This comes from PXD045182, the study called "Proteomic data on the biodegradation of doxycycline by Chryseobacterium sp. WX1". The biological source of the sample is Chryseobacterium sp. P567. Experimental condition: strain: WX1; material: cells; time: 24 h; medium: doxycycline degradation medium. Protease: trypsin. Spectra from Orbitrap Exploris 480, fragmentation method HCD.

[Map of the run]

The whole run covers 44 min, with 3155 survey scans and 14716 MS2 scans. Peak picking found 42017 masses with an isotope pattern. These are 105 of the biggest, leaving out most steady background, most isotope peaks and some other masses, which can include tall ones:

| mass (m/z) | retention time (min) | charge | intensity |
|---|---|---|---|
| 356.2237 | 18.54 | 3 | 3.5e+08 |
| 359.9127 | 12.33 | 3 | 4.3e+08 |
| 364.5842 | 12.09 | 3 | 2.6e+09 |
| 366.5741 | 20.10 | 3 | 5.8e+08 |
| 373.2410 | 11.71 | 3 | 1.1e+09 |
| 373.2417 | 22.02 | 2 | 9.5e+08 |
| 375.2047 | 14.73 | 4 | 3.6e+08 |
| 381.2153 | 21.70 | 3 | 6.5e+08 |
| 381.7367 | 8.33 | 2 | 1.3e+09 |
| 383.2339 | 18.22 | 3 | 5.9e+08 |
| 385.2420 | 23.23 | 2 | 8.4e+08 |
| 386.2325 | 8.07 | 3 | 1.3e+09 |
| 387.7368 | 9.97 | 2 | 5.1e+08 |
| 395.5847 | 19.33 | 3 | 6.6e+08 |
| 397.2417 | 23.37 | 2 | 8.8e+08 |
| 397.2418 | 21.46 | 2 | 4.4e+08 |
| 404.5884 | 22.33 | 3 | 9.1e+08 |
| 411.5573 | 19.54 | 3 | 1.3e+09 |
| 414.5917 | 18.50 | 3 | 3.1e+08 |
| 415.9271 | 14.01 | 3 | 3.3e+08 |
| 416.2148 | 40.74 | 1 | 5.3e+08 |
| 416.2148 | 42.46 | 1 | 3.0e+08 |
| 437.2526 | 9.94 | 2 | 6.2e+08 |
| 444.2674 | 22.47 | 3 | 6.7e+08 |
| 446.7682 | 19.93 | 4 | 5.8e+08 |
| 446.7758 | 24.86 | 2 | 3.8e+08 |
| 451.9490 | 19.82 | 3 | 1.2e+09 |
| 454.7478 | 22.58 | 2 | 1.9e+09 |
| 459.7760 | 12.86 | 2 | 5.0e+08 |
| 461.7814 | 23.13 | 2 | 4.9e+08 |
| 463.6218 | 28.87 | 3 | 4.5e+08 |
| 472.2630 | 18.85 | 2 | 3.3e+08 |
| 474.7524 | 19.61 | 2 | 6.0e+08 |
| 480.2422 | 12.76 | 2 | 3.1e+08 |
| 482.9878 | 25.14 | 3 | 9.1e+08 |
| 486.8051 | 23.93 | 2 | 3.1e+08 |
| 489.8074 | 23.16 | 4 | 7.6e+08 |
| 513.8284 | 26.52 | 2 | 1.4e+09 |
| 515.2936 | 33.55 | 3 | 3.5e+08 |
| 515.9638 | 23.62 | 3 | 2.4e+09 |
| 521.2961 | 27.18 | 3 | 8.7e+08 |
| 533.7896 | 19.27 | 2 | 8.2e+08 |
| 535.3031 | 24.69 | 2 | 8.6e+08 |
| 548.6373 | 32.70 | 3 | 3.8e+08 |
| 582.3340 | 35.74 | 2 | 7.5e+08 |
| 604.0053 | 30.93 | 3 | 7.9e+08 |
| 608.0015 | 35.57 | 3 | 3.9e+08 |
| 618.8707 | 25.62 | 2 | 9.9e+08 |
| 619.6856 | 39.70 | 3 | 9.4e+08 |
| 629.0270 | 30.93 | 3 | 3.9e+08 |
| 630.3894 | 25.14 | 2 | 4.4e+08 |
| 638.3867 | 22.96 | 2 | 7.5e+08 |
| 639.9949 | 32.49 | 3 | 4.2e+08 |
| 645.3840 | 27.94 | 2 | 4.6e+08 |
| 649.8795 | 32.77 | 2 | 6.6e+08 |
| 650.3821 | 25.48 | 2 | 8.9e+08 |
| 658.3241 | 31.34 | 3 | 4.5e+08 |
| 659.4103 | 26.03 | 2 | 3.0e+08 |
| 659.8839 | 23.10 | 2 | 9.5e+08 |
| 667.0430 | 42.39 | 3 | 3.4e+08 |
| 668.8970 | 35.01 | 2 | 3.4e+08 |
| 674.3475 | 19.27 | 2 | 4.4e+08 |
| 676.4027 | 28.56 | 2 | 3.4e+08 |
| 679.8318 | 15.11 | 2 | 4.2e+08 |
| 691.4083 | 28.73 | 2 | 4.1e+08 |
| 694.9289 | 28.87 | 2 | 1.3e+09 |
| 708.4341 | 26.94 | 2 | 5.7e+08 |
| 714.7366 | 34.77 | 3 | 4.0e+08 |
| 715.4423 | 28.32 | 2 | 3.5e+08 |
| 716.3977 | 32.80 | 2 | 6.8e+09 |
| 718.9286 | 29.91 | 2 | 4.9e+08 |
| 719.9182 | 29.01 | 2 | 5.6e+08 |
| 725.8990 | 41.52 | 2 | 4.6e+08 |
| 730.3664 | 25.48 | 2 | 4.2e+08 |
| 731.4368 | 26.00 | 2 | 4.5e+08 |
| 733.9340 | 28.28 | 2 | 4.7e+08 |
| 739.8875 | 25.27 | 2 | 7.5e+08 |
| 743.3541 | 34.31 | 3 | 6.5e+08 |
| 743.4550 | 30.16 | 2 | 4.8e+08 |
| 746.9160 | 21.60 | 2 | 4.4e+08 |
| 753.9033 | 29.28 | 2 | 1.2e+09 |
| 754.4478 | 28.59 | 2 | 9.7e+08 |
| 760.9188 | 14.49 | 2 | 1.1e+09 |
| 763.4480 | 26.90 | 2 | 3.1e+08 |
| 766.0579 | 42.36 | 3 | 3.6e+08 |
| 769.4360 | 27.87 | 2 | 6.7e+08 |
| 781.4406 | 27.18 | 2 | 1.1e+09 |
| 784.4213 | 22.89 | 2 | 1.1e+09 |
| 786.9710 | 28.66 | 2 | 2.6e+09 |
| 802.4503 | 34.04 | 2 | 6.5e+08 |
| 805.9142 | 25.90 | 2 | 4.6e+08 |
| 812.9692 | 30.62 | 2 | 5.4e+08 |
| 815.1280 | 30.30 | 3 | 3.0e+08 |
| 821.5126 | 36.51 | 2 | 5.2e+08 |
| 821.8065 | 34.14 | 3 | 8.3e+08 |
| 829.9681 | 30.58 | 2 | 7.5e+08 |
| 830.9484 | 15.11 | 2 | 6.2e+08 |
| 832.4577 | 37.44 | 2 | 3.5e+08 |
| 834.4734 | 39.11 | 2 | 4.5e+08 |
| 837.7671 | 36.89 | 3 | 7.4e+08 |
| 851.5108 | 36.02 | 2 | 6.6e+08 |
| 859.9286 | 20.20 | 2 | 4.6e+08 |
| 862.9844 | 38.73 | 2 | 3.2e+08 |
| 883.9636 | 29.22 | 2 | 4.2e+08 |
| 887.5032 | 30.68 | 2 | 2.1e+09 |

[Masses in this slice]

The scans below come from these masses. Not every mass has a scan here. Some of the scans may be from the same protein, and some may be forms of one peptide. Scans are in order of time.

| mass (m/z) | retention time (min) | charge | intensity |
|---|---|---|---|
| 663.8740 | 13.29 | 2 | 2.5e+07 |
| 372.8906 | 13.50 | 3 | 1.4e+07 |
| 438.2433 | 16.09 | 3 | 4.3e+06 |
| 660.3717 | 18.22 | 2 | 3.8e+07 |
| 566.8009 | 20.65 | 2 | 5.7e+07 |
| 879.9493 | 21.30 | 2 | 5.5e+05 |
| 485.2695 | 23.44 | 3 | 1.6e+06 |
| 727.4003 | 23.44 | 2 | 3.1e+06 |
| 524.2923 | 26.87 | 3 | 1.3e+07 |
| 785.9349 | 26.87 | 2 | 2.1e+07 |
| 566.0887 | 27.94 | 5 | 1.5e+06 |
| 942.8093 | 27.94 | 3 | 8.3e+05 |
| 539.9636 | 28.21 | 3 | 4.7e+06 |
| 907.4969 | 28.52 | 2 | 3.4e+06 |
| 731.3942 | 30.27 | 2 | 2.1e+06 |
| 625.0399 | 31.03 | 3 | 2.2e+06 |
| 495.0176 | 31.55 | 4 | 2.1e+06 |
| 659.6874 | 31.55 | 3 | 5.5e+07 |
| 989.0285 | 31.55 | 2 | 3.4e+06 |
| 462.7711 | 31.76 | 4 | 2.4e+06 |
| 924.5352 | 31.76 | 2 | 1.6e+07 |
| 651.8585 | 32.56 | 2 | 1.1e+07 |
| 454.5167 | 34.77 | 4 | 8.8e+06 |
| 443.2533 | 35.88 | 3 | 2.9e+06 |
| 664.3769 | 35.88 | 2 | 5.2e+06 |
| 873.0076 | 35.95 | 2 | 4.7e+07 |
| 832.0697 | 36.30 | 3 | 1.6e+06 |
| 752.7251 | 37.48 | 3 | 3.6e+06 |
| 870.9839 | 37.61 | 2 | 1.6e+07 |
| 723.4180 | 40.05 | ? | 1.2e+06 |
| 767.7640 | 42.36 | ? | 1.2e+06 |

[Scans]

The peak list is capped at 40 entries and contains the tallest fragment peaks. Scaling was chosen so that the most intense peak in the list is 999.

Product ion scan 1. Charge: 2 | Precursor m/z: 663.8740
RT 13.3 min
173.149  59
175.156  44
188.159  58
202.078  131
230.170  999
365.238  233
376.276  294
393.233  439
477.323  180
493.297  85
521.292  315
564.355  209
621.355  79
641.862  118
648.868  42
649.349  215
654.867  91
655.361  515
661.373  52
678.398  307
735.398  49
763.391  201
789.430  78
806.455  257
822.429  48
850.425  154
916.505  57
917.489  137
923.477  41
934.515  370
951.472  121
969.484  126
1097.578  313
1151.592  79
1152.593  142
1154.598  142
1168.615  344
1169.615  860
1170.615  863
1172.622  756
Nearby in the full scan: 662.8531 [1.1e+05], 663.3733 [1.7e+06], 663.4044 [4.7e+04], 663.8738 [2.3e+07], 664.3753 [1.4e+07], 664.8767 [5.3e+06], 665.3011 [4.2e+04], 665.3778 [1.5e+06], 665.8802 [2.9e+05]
Ranked matches: {"(+229.16)-YQQNSTK(+229.16)": "99%"}
Protein: Glutathione hydrolase proenzyme (ggt, A0AAD0YZQ9, Chryseobacterium indologenes)
Peak assignments: whole tag (230.170) | precursor-NH3++ (655.361) | b1 (393.233) | y6 (934.515) | b2 (521.292) | y4 (678.398) | y1 (376.276) | y5 (806.455) | a1 (365.238) | b3 (649.349) | y3 (564.355) | b4 (763.391) | y2 (477.323) | b5 (850.425) | y6-NH3 (917.489) | b6 (951.472) | precursor-H2O++ (654.867) | a2 (493.297) | a3 (621.355) | y5-NH3 (789.430) | y6-H2O (916.505) | y4-NH3 (661.373) | a4 (735.398) | a5 (822.429) | a6 (923.477)

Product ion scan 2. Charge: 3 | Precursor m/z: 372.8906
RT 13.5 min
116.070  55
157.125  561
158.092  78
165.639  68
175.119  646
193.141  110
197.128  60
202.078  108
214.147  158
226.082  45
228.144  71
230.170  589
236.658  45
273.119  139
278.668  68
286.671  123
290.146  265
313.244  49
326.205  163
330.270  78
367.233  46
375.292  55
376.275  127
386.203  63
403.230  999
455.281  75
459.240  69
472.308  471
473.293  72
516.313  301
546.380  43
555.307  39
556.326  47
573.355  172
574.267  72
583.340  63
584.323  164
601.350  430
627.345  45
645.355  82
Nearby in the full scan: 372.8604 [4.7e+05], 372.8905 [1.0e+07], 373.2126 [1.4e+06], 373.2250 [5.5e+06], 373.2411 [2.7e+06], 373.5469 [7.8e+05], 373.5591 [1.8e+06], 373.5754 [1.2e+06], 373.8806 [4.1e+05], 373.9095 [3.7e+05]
Ranked matches: {"K(+229.16)NEILDR": "85%", "another sequence or form": "15%"}
Protein: Ribonuclease Y (rny, A0A411DLU8, Chryseobacterium indologenes)
Peak assignments: y3 (403.230) | y1 (175.119) | whole tag (230.170) | b2 (472.308) | b3 (601.350) | y4 (516.313) | y2 (290.146) | a3 (573.355) | b3-NH3 (584.323) | y2-NH3 (273.119) | y5 (645.355) | y1-NH3 (158.092) | a1 (330.270) | b2-NH3 (455.281) | b2-NH3++ (228.144) | b3-H2O (583.340) | y3-NH3 (386.203) | y5-H2O (627.345) | b2++ (236.658)

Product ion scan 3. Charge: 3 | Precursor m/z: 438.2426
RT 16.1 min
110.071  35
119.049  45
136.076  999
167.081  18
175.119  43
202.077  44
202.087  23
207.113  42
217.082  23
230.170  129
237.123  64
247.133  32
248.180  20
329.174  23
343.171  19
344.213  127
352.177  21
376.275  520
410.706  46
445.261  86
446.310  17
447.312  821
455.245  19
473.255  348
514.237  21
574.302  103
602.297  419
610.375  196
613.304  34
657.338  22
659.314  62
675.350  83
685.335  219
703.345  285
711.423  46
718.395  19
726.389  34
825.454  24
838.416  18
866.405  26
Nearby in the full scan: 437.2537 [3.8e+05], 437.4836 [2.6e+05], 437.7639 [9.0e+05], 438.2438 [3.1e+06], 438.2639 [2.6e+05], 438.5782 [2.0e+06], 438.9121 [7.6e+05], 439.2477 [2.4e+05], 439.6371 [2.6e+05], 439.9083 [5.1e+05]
Ranked matches: {"(+229.16)-NEETYAK(+229.16)": "99%"}
Protein: TetR/AcrR family transcriptional regulator (EU348_13595, A0A411DP61, Chryseobacterium indologenes)
Peak assignments: imm. Y (136.076) | y2 (447.312) | y1 (376.275) | b3 (602.297) | b2 (473.255) | b4 (703.345) | b4-H2O (685.335) | y3 (610.375) | whole tag (230.170) | b1 (344.213) | a3 (574.302) | a2 (445.261) | a4 (675.350) | y4 (711.423) | b5 (866.405) | b2-H2O (455.245) | a5 (838.416)

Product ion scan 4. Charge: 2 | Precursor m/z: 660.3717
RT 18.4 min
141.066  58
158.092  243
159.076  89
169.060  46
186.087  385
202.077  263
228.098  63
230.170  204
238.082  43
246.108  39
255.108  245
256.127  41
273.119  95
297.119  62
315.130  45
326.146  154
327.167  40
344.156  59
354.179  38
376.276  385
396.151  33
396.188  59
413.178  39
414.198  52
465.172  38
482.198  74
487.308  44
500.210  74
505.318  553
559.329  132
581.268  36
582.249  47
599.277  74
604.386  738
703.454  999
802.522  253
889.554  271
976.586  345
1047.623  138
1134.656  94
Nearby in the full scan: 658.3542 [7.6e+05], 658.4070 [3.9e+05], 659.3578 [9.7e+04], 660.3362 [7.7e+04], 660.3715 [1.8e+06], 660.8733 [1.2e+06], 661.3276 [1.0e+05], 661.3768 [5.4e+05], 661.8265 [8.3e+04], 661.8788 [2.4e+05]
Ranked matches: {"NASASSVVVEK(+229.16)": "99%"}
Protein: Phenylalanine--tRNA ligase alpha subunit (pheS, A0A411DQ78, Chryseobacterium indologenes)
Peak assignments: y4 (703.454) | y3 (604.386) | y2 (505.318) | b2 (186.087) | y1 (376.276) | y7 (976.586) | y6 (889.554) | y5 (802.522) | b3-H2O (255.108) | a2 (158.092) | whole tag (230.170) | b4-H2O (326.146) | y8 (1047.623) | b3 (273.119) | y9 (1134.656) | int(AS) (159.076) | b6-H2O (500.210) | b7-H2O (599.277) | int(SAS-H2O) (228.098) | b4 (344.156) | int(AS-H2O) (141.066) | b2-NH3 (169.060) | y2-H2O (487.308) | b5-H2O (413.178) | int(SAS) (246.108)

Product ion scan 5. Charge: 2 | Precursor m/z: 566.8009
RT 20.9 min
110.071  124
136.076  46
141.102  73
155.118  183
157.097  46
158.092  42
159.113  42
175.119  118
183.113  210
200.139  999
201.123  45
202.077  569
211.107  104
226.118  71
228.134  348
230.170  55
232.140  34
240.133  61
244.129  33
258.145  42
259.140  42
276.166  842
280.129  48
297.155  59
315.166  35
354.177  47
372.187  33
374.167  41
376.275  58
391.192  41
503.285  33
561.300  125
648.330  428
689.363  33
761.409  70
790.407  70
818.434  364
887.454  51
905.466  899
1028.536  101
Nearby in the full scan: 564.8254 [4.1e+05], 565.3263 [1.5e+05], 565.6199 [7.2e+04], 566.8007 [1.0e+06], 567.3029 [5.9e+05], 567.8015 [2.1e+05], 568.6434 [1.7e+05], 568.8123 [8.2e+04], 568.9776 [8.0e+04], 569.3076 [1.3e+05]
Ranked matches: {"NLSGISGIDTR": "99%"}
Protein: Carbamoyl phosphate synthase small chain (carA, A0A411DL19, Chryseobacterium indologenes)
Peak assignments: a2 (200.139) | y9 (905.466) | y2 (276.166) | y6 (648.330) | y8 (818.434) | b2 (228.134) | int(LS-H2O) (183.113) | y5 (561.300) | y1 (175.119) | b2-NH3 (211.107) | y7 (761.409) | int(LSG-H2O) (240.133) | b3-H2O (297.155) | y9-H2O (887.454) | b4-H2O (354.177) | int(LS) (201.123) | y2-NH3 (259.140) | int(LSG) (258.145) | y1-NH3 (158.092) | y3-NH3 (374.167) | y3 (391.192) | b3 (315.166) | b4 (372.187)

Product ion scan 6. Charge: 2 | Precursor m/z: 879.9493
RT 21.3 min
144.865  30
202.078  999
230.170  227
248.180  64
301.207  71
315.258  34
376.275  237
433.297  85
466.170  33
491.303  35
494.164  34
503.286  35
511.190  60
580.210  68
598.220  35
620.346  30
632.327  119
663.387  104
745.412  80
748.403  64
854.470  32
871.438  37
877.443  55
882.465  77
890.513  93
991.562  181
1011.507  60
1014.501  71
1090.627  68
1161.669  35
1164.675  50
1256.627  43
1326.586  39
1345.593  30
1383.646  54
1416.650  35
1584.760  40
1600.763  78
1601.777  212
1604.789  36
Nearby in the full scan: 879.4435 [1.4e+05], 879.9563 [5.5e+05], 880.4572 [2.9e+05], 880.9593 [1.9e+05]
Ranked matches: {"(+229.16)-LC(+57.02)ELHEQEDK(+229.16)": "90%"}
Protein: Ribonuclease E/G (EU348_11650, A0A411DN56, Chryseobacterium indologenes)
Peak assignments: y1 (376.275) | whole tag (230.170) | b3 (632.327) | b4 (745.412) | b5 (882.465) | y6 (1014.501) | y4 (748.403) | b6 (1011.507) | y5 (877.443) | b9 (1383.646) | y8 (1256.627) | precursor-NH3++ (871.438) | y9 (1416.650) | y2 (491.303) | b2 (503.286) | a1 (315.258) | a5 (854.470) | y3 (620.346)

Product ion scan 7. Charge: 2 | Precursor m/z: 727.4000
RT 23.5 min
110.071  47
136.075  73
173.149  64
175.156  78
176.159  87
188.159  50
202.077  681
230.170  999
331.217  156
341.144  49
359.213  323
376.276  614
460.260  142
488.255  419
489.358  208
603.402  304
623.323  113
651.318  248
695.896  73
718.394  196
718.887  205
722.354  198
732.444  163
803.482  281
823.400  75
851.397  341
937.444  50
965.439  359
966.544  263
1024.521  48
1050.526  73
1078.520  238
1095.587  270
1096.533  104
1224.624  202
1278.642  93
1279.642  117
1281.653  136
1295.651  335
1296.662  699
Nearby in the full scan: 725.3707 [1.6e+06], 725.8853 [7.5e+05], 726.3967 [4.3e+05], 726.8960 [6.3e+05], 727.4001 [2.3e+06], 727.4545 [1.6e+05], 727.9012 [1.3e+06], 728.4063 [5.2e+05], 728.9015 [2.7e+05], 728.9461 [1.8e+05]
Ranked matches: {"(+229.16)-EEYAENLK(+229.16)": "99%"}
Protein: GTP-binding protein (EG352_21045, A0AAD0YX66, Chryseobacterium indologenes)
Peak assignments: whole tag (230.170) | y1 (376.276) | b2 (488.255) | b6 (965.439) | b5 (851.397) | b1 (359.213) | y3 (603.402) | y5 (803.482) | y7 (1095.587) | y6 (966.544) | b3 (651.318) | b7 (1078.520) | y2 (489.358) | precursor-NH3++ (718.887) | b4 (722.354) | precursor-H2O++ (718.394) | y4 (732.444) | a1 (331.217) | a2 (460.260) | a3 (623.323) | a5 (823.400) | imm. Y (136.075) | a7 (1050.526) | a6 (937.444)

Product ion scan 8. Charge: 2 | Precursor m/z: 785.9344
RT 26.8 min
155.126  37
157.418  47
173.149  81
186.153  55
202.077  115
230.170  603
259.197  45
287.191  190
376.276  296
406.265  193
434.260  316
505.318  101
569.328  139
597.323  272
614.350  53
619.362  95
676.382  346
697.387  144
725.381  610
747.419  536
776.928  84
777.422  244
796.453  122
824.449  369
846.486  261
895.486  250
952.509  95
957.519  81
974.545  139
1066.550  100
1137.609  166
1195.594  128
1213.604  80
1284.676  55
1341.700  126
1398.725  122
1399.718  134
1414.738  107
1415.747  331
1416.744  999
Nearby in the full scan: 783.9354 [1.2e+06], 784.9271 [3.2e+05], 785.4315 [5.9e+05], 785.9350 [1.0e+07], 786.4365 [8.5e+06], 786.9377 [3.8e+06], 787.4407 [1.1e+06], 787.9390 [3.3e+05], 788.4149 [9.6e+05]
Ranked matches: {"(+229.16)-GFYQVAGNEK(+229.16)": "99%"}
Protein: Transporter (EU348_12580, A0A411DNV3, Chryseobacterium indologenes)
Peak assignments: b4 (725.381) | whole tag (230.170) | y5 (747.419) | b5 (824.449) | y4 (676.382) | b2 (434.260) | y1 (376.276) | b3 (597.323) | y6 (846.486) | b6 (895.486) | precursor-NH3++ (777.422) | a2 (406.265) | b1 (287.191) | y8 (1137.609) | a4 (697.387) | y7 (974.545) | a3 (569.328) | b9 (1195.594) | a5 (796.453) | y2 (505.318) | b8 (1066.550) | y3 (619.362) | b7 (952.509) | precursor-H2O++ (776.928) | y7-NH3 (957.519) | y9 (1284.676) | a1 (259.197)

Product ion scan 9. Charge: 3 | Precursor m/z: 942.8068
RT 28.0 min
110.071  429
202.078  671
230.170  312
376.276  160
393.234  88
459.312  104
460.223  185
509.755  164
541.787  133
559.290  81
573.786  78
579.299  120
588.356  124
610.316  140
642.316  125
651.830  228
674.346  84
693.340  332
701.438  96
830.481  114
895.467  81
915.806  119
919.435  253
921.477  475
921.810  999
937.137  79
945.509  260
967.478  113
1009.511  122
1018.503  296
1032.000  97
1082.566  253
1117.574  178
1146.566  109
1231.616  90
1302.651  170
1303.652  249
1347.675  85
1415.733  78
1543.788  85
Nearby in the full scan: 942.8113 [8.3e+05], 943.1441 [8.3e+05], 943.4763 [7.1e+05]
Ranked matches: {"(+229.16)-YGENPEVVNAIGAHHDEIEM(+15.99)K(+229.16)": "99%"}
Protein: Ribonuclease Y (rny, A0A411DLU8, Chryseobacterium indologenes)
Peak assignments: precursor-CH4SO+++ isotope (921.810) | precursor-CH4SO+++ (921.477) | imm. H (110.071) | b4 (693.340) | whole tag (230.170) | b7 (1018.503) | y6-CH4SO (945.509) | b6 (919.435) | y7-CH4SO (1082.566) | b10 isotope (1303.652) | b8 (1117.574) | b10 (1302.651) | y1 (376.276) | y8-CH4SO++ (610.316) | y7-CH4SO++ (541.787) | y8++ (642.316) | y3-CH4SO (588.356) | y6 (1009.511) | b3 (579.299) | y5-CH4SO (830.481) | y7 (1146.566) | y2-CH4SO (459.312) | y4-CH4SO (701.438) | b9 (1231.616) | b1 (393.234) | b13 (1543.788) | precursor-NH3+++ (937.137) | y7++ (573.786) | b11 (1415.733)

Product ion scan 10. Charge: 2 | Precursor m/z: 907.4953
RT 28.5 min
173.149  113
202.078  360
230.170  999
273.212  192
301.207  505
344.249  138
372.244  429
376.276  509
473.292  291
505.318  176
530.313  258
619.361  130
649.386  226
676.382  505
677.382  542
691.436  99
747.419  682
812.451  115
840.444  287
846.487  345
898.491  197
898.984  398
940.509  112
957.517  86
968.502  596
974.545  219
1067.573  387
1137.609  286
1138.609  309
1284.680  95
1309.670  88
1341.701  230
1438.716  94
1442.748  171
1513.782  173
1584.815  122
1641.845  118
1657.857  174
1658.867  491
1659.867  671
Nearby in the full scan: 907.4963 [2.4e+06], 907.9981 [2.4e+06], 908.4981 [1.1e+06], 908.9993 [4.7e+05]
Compared with scan 8, the neutral mass is about 243.12 Da heavier. Shared peaks include scan 8's y2, y3, y4, y5, y6, y7, y8 and y9. Shifted by that mass: scan 8's b1 to 530.313 (b4 here), b2 to 677.382 (b5 here), b3 to 840.444 (b6 here), b4 to 968.502 (b7 here), b5 to 1067.573 (b8 here).
Ranked matches: {"(+229.16)-AATGFYQVAGNEK(+229.16)": "99%"}
Protein: Transporter (EU348_12580, A0A411DNV3, Chryseobacterium indologenes)
Peak assignments: whole tag (230.170) | y5 (747.419) | b7 (968.502) | b5 (677.382) | y1 (376.276) | y4 (676.382) | b1 (301.207) | b2 (372.244) | precursor-NH3++ (898.984) | b8 (1067.573) | y6 (846.487) | b9 (1138.609) | b3 (473.292) | b6 (840.444) | y8 (1137.609) | b4 (530.313) | y10 (1341.701) | a5 (649.386) | y7 (974.545) | precursor-H2O++ (898.491) | a1 (273.212) | y2 (505.318) | y12 (1513.782) | y11 (1442.748) | a2 (344.249) | y3 (619.361) | a6 (812.451) | a7 (940.509) | y9 (1284.680) | b12 (1438.716) | b11 (1309.670) | y7-NH3 (957.517)

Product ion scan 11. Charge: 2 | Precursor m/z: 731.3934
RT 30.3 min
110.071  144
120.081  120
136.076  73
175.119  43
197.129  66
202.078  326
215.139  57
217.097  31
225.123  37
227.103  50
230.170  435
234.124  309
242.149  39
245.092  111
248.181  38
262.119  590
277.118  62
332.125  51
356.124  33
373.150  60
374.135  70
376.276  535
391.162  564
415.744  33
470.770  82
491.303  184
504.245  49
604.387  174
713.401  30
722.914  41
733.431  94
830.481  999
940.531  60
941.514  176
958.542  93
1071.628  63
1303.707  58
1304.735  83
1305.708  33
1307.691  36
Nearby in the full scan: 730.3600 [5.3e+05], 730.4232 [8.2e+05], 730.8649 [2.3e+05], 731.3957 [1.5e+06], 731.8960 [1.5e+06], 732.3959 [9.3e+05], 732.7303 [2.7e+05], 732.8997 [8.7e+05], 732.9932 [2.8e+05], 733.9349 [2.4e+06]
Ranked matches: {"NFEIQPEIDK(+229.16)": "99%"}
Protein: Ribonuclease E/G (EU348_11650, A0A411DN56, Chryseobacterium indologenes)
Peak assignments: y5 (830.481) | b2 (262.119) | b3 (391.162) | y1 (376.276) | whole tag (230.170) | a2 (234.124) | y2 (491.303) | y6-NH3 (941.514) | y3 (604.387) | imm. F (120.081) | b2-NH3 (245.092) | y4 (733.431) | y6 (958.542) | y6-H2O++ (470.770) | b3-NH3 (374.135) | y7 (1071.628) | int(FE) (277.118) | b3-H2O (373.150) | y6-H2O (940.531) | int(PE) (227.103) | b4 (504.245) | int(IQ) (242.149) | y5++ (415.744)

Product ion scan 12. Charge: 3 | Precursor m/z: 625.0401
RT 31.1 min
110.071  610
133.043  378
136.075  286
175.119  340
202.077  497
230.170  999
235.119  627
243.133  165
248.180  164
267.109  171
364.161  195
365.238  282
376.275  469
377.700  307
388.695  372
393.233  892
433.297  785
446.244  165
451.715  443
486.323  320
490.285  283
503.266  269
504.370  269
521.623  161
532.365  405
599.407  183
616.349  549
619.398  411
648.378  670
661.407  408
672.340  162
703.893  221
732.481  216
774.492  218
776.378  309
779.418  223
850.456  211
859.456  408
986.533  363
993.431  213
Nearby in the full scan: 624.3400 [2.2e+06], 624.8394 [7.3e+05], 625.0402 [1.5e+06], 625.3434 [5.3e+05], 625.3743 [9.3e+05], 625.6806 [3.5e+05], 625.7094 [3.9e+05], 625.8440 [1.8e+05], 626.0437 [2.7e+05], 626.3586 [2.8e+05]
Ranked matches: {"K(+229.16)QIEEEIIEVGK(+229.16)": "98%"}
Protein: Ribonuclease Y (rny, A0A411DLU8, Chryseobacterium indologenes)
Peak assignments: whole tag (230.170) | y2 (433.297) | y1 (376.275) | y4 (661.407) | y3 (532.365) | b6 (986.533) | b2 (486.323) | y5 (774.492) | b3 (599.407)

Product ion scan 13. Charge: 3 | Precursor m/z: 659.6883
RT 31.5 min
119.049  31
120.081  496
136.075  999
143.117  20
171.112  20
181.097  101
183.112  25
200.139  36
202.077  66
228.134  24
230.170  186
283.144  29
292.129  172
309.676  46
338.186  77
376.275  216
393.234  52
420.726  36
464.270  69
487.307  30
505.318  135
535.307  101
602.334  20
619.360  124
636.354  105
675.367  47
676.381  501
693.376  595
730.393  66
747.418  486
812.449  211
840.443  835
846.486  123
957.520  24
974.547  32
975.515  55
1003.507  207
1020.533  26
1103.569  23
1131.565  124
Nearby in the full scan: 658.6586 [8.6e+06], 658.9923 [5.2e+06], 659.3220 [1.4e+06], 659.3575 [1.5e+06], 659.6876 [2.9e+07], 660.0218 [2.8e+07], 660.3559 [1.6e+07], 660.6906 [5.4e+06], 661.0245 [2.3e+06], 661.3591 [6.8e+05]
Compared with scan 10, the neutral mass is about 163.07 Da heavier. Shared peaks include scan 10's y1, y2, y3, y4, y5, y6 and y7. Moved by the same mass: that scan's b1 to 464.270 (b2 here), b2 to 535.307 (b3 here), b3 to 636.354 (b4 here), b4 to 693.376 (b5 here), b5 to 840.443 (b6 here).
Ranked matches: {"(+229.16)-YAATGFYQVAGNEK(+229.16)": "99%"}
Protein: Transporter (EU348_12580, A0A411DNV3, Chryseobacterium indologenes)
Peak assignments: imm. Y (136.075) | b6 (840.443) | b5 (693.376) | y4 (676.381) | imm. F (120.081) | y5 (747.418) | y1 (376.275) | a6 (812.449) | b7 (1003.507) | whole tag (230.170) | int(YQ) (292.129) | y2 (505.318) | b8 (1131.565) | y3 (619.360) | y6 (846.486) | b4 (636.354) | b3 (535.307) | b2 (464.270) | y5-NH3 (730.393) | a7 (975.515) | b1 (393.234) | b5-H2O (675.367) | int(QV-CO) (200.139) | y7 (974.547) | y2-H2O (487.307) | int(QV) (228.134) | y7-NH3 (957.520) | a8 (1103.569) | int(VA) (171.112) | y3-NH3 (602.334) | int(VA-CO) (143.117)

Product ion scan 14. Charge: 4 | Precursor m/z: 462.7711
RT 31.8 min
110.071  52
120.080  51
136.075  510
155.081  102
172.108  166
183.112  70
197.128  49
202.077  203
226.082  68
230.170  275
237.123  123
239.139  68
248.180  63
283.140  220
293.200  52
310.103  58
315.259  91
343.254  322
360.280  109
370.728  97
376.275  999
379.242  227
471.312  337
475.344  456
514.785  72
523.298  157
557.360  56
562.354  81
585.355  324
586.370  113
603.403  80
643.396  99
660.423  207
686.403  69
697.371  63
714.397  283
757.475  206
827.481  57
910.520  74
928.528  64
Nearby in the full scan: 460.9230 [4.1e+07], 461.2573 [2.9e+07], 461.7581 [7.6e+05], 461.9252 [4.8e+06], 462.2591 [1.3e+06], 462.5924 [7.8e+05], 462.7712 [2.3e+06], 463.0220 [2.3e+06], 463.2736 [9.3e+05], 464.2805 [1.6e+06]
Ranked matches: {"(+229.16)-IQNELTYPGQVK(+229.16)": "99%"}
Protein: Ribonuclease Y (rny, A0A411DLU8, Chryseobacterium indologenes)
Peak assignments: y1 (376.275) | imm. Y (136.075) | y2 (475.344) | b2 (471.312) | b3 (585.355) | b1 (343.254) | b4 (714.397) | whole tag (230.170) | y5++ (379.242) | int(PGQ) (283.140) | y4 (660.423) | y5 (757.475) | y3-NH3 (586.370) | int(PG) (155.081) | y4-NH3 (643.396) | y5-NH3++ (370.728) | a1 (315.259) | y3 (603.403) | b6-H2O (910.520) | a4 (686.403) | b6 (928.528) | b4-NH3 (697.371) | b5 (827.481) | a3 (557.360)

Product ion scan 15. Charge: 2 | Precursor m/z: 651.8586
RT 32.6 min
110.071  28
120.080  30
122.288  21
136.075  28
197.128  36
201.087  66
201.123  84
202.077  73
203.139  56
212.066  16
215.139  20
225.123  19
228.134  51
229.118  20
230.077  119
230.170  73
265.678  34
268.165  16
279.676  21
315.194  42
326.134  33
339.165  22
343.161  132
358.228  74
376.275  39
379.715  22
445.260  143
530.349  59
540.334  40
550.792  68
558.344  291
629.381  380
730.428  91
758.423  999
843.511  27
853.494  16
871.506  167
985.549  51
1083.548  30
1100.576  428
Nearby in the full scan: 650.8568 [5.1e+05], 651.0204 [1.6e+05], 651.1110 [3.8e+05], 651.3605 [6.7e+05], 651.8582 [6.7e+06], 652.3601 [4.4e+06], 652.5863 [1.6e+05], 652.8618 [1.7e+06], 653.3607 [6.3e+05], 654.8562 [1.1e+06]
Ranked matches: {"(+229.16)-QSIAEINDIA": "99%"}
Protein: Probable peptidoglycan glycosyltransferase FtsW (AOB46_13785, A0A0N0ZVW6, Chryseobacterium indologenes)
Peak assignments: b5 (758.423) | b8 (1100.576) | b4 (629.381) | b3 (558.344) | b6 (871.506) | b2 (445.260) | int(IND) (343.161) | int(ND) (230.077) | a5 (730.428) | int(SI) (201.123) | b1 (358.228) | whole tag (230.170) | int(AE) (201.087) | a3 (530.349) | y2 (203.139) | int(IN) (228.134) | b7 (985.549) | b3-H2O (540.334) | b8-NH3 (1083.548) | a6 (843.511) | int(DI) (229.118) | b6-H2O (853.494)

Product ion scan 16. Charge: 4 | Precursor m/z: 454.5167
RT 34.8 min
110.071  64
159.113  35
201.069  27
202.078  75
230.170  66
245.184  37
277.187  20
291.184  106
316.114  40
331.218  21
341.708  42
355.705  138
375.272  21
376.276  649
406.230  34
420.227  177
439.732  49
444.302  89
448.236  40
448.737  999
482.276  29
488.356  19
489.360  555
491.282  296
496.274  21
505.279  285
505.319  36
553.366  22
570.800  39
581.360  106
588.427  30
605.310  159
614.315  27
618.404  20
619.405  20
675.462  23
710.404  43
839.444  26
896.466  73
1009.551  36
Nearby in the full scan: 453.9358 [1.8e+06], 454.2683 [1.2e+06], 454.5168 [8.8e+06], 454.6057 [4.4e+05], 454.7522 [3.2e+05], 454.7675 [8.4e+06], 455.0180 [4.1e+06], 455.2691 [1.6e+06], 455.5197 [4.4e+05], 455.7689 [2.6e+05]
Ranked matches: {"(+229.16)-TLHEEGLMSVLK(+229.16)": "99%"}
Protein: Dipeptidase PepE (pepE, A0A4U8VTY3, Chryseobacterium indologenes)
Peak assignments: b6++ (448.737) | y1 (376.276) | y2 (489.360) | b7++ (505.279) | b5++ (420.227) | b9-H2O++ (605.310) | b4++ (355.705) | b3 (581.360) | b3++ (291.184) | b2 (444.302) | b6 (896.466) | whole tag (230.170) | imm. H (110.071) | b6-H2O++ (439.732) | b4 (710.404) | int(EEG) (316.114) | b8++ (570.800) | y2++ (245.184) | b7 (1009.551) | y3 (588.427) | b9++ (614.315) | b5 (839.444) | y4 (675.462) | a3 (553.366) | b1 (331.218) | b7-H2O++ (496.274)

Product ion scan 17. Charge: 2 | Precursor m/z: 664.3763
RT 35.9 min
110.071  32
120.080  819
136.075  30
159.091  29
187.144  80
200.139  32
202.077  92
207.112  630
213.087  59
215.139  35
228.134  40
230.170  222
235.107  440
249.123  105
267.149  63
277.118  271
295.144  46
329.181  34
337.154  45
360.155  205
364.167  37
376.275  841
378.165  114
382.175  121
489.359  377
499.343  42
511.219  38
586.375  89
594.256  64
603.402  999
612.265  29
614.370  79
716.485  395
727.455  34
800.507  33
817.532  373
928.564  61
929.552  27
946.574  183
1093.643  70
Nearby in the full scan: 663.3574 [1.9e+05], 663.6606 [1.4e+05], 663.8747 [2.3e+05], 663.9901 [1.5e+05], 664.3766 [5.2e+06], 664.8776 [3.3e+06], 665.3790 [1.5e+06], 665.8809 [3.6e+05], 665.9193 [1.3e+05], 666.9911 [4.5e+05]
Ranked matches: {"SFFETINIK(+229.16)": "99%"}
Protein: Dipeptidase PepE (pepE, A0A4U8VTY3, Chryseobacterium indologenes)
Peak assignments: y3 (603.402) | y1 (376.275) | imm. F (120.080) | a2 (207.112) | b2 (235.107) | y4 (716.485) | y2 (489.359) | y5 (817.532) | int(FE) (277.118) | whole tag (230.170) | int(FET-H2O) (360.155) | y6 (946.574) | b3 (382.175) | int(FET) (378.165) | int(FE-CO) (249.123) | y3-NH3 (586.375) | int(TI-CO) (187.144) | y7 (1093.643) | b5-H2O (594.256) | int(FF-CO) (267.149) | y6-H2O (928.564) | int(FF) (295.144) | int(IN) (228.134) | b4 (511.219) | b3-H2O (364.167) | int(TI) (215.139) | int(TIN) (329.181) | y5-NH3 (800.507) | int(IN-CO) (200.139) | b5 (612.265) | y6-NH3 (929.552)

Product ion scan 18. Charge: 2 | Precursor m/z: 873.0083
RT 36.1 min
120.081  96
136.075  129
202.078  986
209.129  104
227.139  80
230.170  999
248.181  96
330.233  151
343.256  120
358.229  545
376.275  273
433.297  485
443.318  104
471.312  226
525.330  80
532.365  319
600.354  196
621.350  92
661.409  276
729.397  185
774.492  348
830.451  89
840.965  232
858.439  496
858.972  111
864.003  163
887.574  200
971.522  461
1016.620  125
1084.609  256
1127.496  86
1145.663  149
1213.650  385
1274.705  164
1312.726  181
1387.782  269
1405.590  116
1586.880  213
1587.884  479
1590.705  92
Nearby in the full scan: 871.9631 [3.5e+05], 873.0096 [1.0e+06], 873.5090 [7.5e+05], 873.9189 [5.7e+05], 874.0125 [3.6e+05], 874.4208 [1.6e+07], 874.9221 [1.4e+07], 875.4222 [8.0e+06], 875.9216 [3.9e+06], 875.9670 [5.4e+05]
Compared with scan 12, the neutral mass is about 128.10 Da lighter. Shared peaks include that scan's y1, y2, y3, y4 and y5. Shifted by that mass: that scan's b2 to 358.229 (b1 here), b3 to 471.312 (b2 here), b6 to 858.439 (b5 here).
Ranked matches: {"(+229.16)-QIEEEIIEVGK(+229.16)": "99%"}
Protein: Ribonuclease Y (rny, A0A411DLU8, Chryseobacterium indologenes)
Peak assignments: whole tag (230.170) | b1 (358.229) | b5 (858.439) | y2 (433.297) | b6 (971.522) | b8 (1213.650) | y5 (774.492) | y3 (532.365) | y4 (661.409) | y1 (376.275) | y10 (1387.782) | b7 (1084.609) | b2 (471.312) | y6 (887.574) | b3 (600.354) | b4 (729.397) | b9 (1312.726) | y9 (1274.705) | precursor-H2O++ (864.003) | a1 (330.233) | y8 (1145.663) | y7 (1016.620) | a2 (443.318) | a5 (830.451)

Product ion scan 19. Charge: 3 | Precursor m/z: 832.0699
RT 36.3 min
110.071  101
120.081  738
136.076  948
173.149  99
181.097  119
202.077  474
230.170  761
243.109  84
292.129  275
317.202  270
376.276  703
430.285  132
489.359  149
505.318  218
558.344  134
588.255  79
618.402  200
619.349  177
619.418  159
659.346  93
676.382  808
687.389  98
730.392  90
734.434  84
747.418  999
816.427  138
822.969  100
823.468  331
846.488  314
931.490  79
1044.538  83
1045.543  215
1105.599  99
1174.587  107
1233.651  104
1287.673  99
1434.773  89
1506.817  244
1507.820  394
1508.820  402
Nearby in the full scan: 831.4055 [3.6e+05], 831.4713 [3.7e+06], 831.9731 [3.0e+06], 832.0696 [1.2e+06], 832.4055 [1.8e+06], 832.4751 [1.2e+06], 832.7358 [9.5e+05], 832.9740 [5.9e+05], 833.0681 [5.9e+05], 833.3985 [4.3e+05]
Against scan 13, the neutral mass is about 517.14 Da heavier. Shared peaks include scan 13's y1, y2, y4, y5 and y6.
Ranked matches: {"FGNQWNYAATGFYQVAGNEK(+229.16)": "90%"}
Protein: Transporter (EU348_12580, A0A411DNV3, Chryseobacterium indologenes)
Peak assignments: y5 (747.418) | imm. Y (136.076) | y4 (676.382) | whole tag (230.170) | imm. F (120.081) | y1 (376.276) | y6 (846.488) | int(YQ) (292.129) | y2 (505.318) | y5-NH3 (730.392) | int(NQ) (243.109)

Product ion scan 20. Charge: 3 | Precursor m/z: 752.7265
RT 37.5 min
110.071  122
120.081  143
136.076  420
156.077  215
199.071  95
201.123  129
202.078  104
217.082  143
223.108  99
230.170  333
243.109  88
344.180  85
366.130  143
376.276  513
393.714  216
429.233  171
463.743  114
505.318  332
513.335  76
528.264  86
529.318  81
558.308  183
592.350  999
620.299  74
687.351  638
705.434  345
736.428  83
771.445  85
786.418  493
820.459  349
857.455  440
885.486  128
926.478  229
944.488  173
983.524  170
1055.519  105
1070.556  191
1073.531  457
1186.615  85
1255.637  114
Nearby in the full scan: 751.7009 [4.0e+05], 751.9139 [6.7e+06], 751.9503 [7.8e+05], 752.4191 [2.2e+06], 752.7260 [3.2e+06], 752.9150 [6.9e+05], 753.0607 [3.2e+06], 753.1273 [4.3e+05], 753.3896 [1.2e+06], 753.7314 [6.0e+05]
Ranked matches: {"(+229.16)-VNDEVASQ(+0.98)LSYDISEK(+229.16)": "99%"}
Protein: Ribonuclease Y (rny, A0A411DLU8, Chryseobacterium indologenes)
Peak assignments: y3 (592.350) | b4 (687.351) | y1 (376.276) | b5 (786.418) | b8 (1073.531) | b6 (857.455) | imm. Y (136.076) | y5 (820.459) | y4 (705.434) | whole tag (230.170) | y2 (505.318) | b7-H2O (926.478) | y7 (1070.556) | b3 (558.308) | b7 (944.488) | y6 (983.524) | int(SYD) (366.130) | int(SQ(+0.98)) (217.082) | int(LS) (201.123) | b10-H2O (1255.637) | b8-H2O (1055.519) | int(SQ(+0.98)-H2O) (199.071) | b9 (1186.615)

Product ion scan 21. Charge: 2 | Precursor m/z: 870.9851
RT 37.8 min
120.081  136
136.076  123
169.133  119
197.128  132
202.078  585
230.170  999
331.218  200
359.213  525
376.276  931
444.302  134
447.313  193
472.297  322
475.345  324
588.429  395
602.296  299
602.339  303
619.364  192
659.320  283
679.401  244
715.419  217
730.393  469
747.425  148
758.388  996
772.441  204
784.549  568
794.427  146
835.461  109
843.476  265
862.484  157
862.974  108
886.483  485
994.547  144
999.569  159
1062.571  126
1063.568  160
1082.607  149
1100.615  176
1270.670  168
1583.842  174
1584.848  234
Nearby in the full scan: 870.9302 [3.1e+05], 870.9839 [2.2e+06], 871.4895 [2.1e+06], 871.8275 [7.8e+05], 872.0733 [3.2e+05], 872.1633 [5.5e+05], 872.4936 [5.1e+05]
Ranked matches: {"(+229.16)-EIFQSIDTMAK(+229.16)": "99%"}
Protein: Acyl carrier protein (EU348_12865, A0A411DNS3, Chryseobacterium indologenes)
Peak assignments: whole tag (230.170) | y1 (376.276) | b1 (359.213) | b4-NH3 (730.393) | b2 (472.297) | y4 (679.401) | a1 (331.218) | y2 (447.313) | b3 (619.364) | b7 isotope (1063.568) | b4 (747.425) | y5 (794.427) | y7 (994.547) | imm. F (120.081) | a2 (444.302) | b7 (1062.571)

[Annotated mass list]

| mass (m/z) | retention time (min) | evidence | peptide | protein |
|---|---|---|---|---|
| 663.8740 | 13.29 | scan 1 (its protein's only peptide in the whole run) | (+229.16)-YQQNSTK(+229.16) | ggt (rests on one peptide) |
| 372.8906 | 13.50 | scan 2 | K(+229.16)NEILDR | rny |
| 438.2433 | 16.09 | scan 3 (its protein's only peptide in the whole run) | (+229.16)-NEETYAK(+229.16) | TetR/AcrR family transcriptional regulator (A0A411DP61) (rests on one peptide) |
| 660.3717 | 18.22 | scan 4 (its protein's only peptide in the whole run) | NASASSVVVEK(+229.16) | pheS (rests on one peptide) |
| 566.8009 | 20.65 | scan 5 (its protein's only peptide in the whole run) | NLSGISGIDTR | carA (rests on one peptide) |
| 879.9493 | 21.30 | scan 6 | (+229.16)-LC(+57.02)ELHEQEDK(+229.16) | Ribonuclease E/G (A0A411DN56) |
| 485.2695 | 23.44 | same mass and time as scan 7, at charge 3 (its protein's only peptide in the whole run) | (+229.16)-EEYAENLK(+229.16) | GTP-binding protein (A0AAD0YX66) (rests on one peptide) |
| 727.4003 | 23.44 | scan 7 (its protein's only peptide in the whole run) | (+229.16)-EEYAENLK(+229.16) | GTP-binding protein (A0AAD0YX66) (rests on one peptide) |
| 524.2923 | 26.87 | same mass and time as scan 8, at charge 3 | (+229.16)-GFYQVAGNEK(+229.16) | Transporter (A0A411DNV3) |
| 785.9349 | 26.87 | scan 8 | (+229.16)-GFYQVAGNEK(+229.16) | Transporter (A0A411DNV3) |
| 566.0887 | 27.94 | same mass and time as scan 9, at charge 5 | (+229.16)-YGENPEVVNAIGAHHDEIEM(+15.99)K(+229.16) | rny |
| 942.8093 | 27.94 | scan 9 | (+229.16)-YGENPEVVNAIGAHHDEIEM(+15.99)K(+229.16) | rny |
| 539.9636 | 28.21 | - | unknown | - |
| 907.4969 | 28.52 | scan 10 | (+229.16)-AATGFYQVAGNEK(+229.16) | Transporter (A0A411DNV3) |
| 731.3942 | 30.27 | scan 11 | NFEIQPEIDK(+229.16) | Ribonuclease E/G (A0A411DN56) |
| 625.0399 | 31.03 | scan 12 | K(+229.16)QIEEEIIEVGK(+229.16) | rny |
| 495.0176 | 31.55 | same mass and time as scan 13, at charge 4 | (+229.16)-YAATGFYQVAGNEK(+229.16) | Transporter (A0A411DNV3) |
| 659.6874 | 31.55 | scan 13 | (+229.16)-YAATGFYQVAGNEK(+229.16) | Transporter (A0A411DNV3) |
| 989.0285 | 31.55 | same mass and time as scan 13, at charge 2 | (+229.16)-YAATGFYQVAGNEK(+229.16) | Transporter (A0A411DNV3) |
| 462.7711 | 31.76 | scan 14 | (+229.16)-IQNELTYPGQVK(+229.16) | rny |
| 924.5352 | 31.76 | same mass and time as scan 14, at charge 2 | (+229.16)-IQNELTYPGQVK(+229.16) | rny |
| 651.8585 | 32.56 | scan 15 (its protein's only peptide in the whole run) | (+229.16)-QSIAEINDIA | Probable peptidoglycan glycosyltransferase FtsW (A0A0N0ZVW6) (rests on one peptide) |
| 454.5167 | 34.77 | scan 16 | (+229.16)-TLHEEGLMSVLK(+229.16) | pepE |
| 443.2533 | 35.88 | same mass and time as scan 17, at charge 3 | SFFETINIK(+229.16) | pepE |
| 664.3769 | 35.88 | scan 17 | SFFETINIK(+229.16) | pepE |
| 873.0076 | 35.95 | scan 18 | (+229.16)-QIEEEIIEVGK(+229.16) | rny |
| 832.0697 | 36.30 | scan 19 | FGNQWNYAATGFYQVAGNEK(+229.16) | Transporter (A0A411DNV3) |
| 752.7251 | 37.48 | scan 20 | (+229.16)-VNDEVASQ(+0.98)LSYDISEK(+229.16) | rny |
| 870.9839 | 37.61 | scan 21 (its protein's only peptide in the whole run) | (+229.16)-EIFQSIDTMAK(+229.16) | Acyl carrier protein (A0A411DNS3) (rests on one peptide) |
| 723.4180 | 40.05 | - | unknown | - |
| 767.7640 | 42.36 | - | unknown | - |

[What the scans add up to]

- Scans 2, 9, 12, 14, 18 and 20: 6 peptides of Ribonuclease Y (rny, A0A411DLU8, Chryseobacterium indologenes). These scans cover residues 124-130, 295-306, 395-415 and 481-508 of its 522 residues.
- Scans 6 and 11: 2 peptides of Ribonuclease E/G (EU348_11650, A0A411DN56, Chryseobacterium indologenes). These scans cover residues 24-33 and 99-108 of its 519 residues.
- Scans 8, 10, 13 and 19: 4 peptides of Transporter (EU348_12580, A0A411DNV3, Chryseobacterium indologenes). These scans cover residues 218-237 of its 315 residues.
- Scans 16 and 17: 2 peptides of Dipeptidase PepE (pepE, A0A4U8VTY3, Chryseobacterium indologenes). These scans cover residues 56-64 and 97-108 of its 230 residues.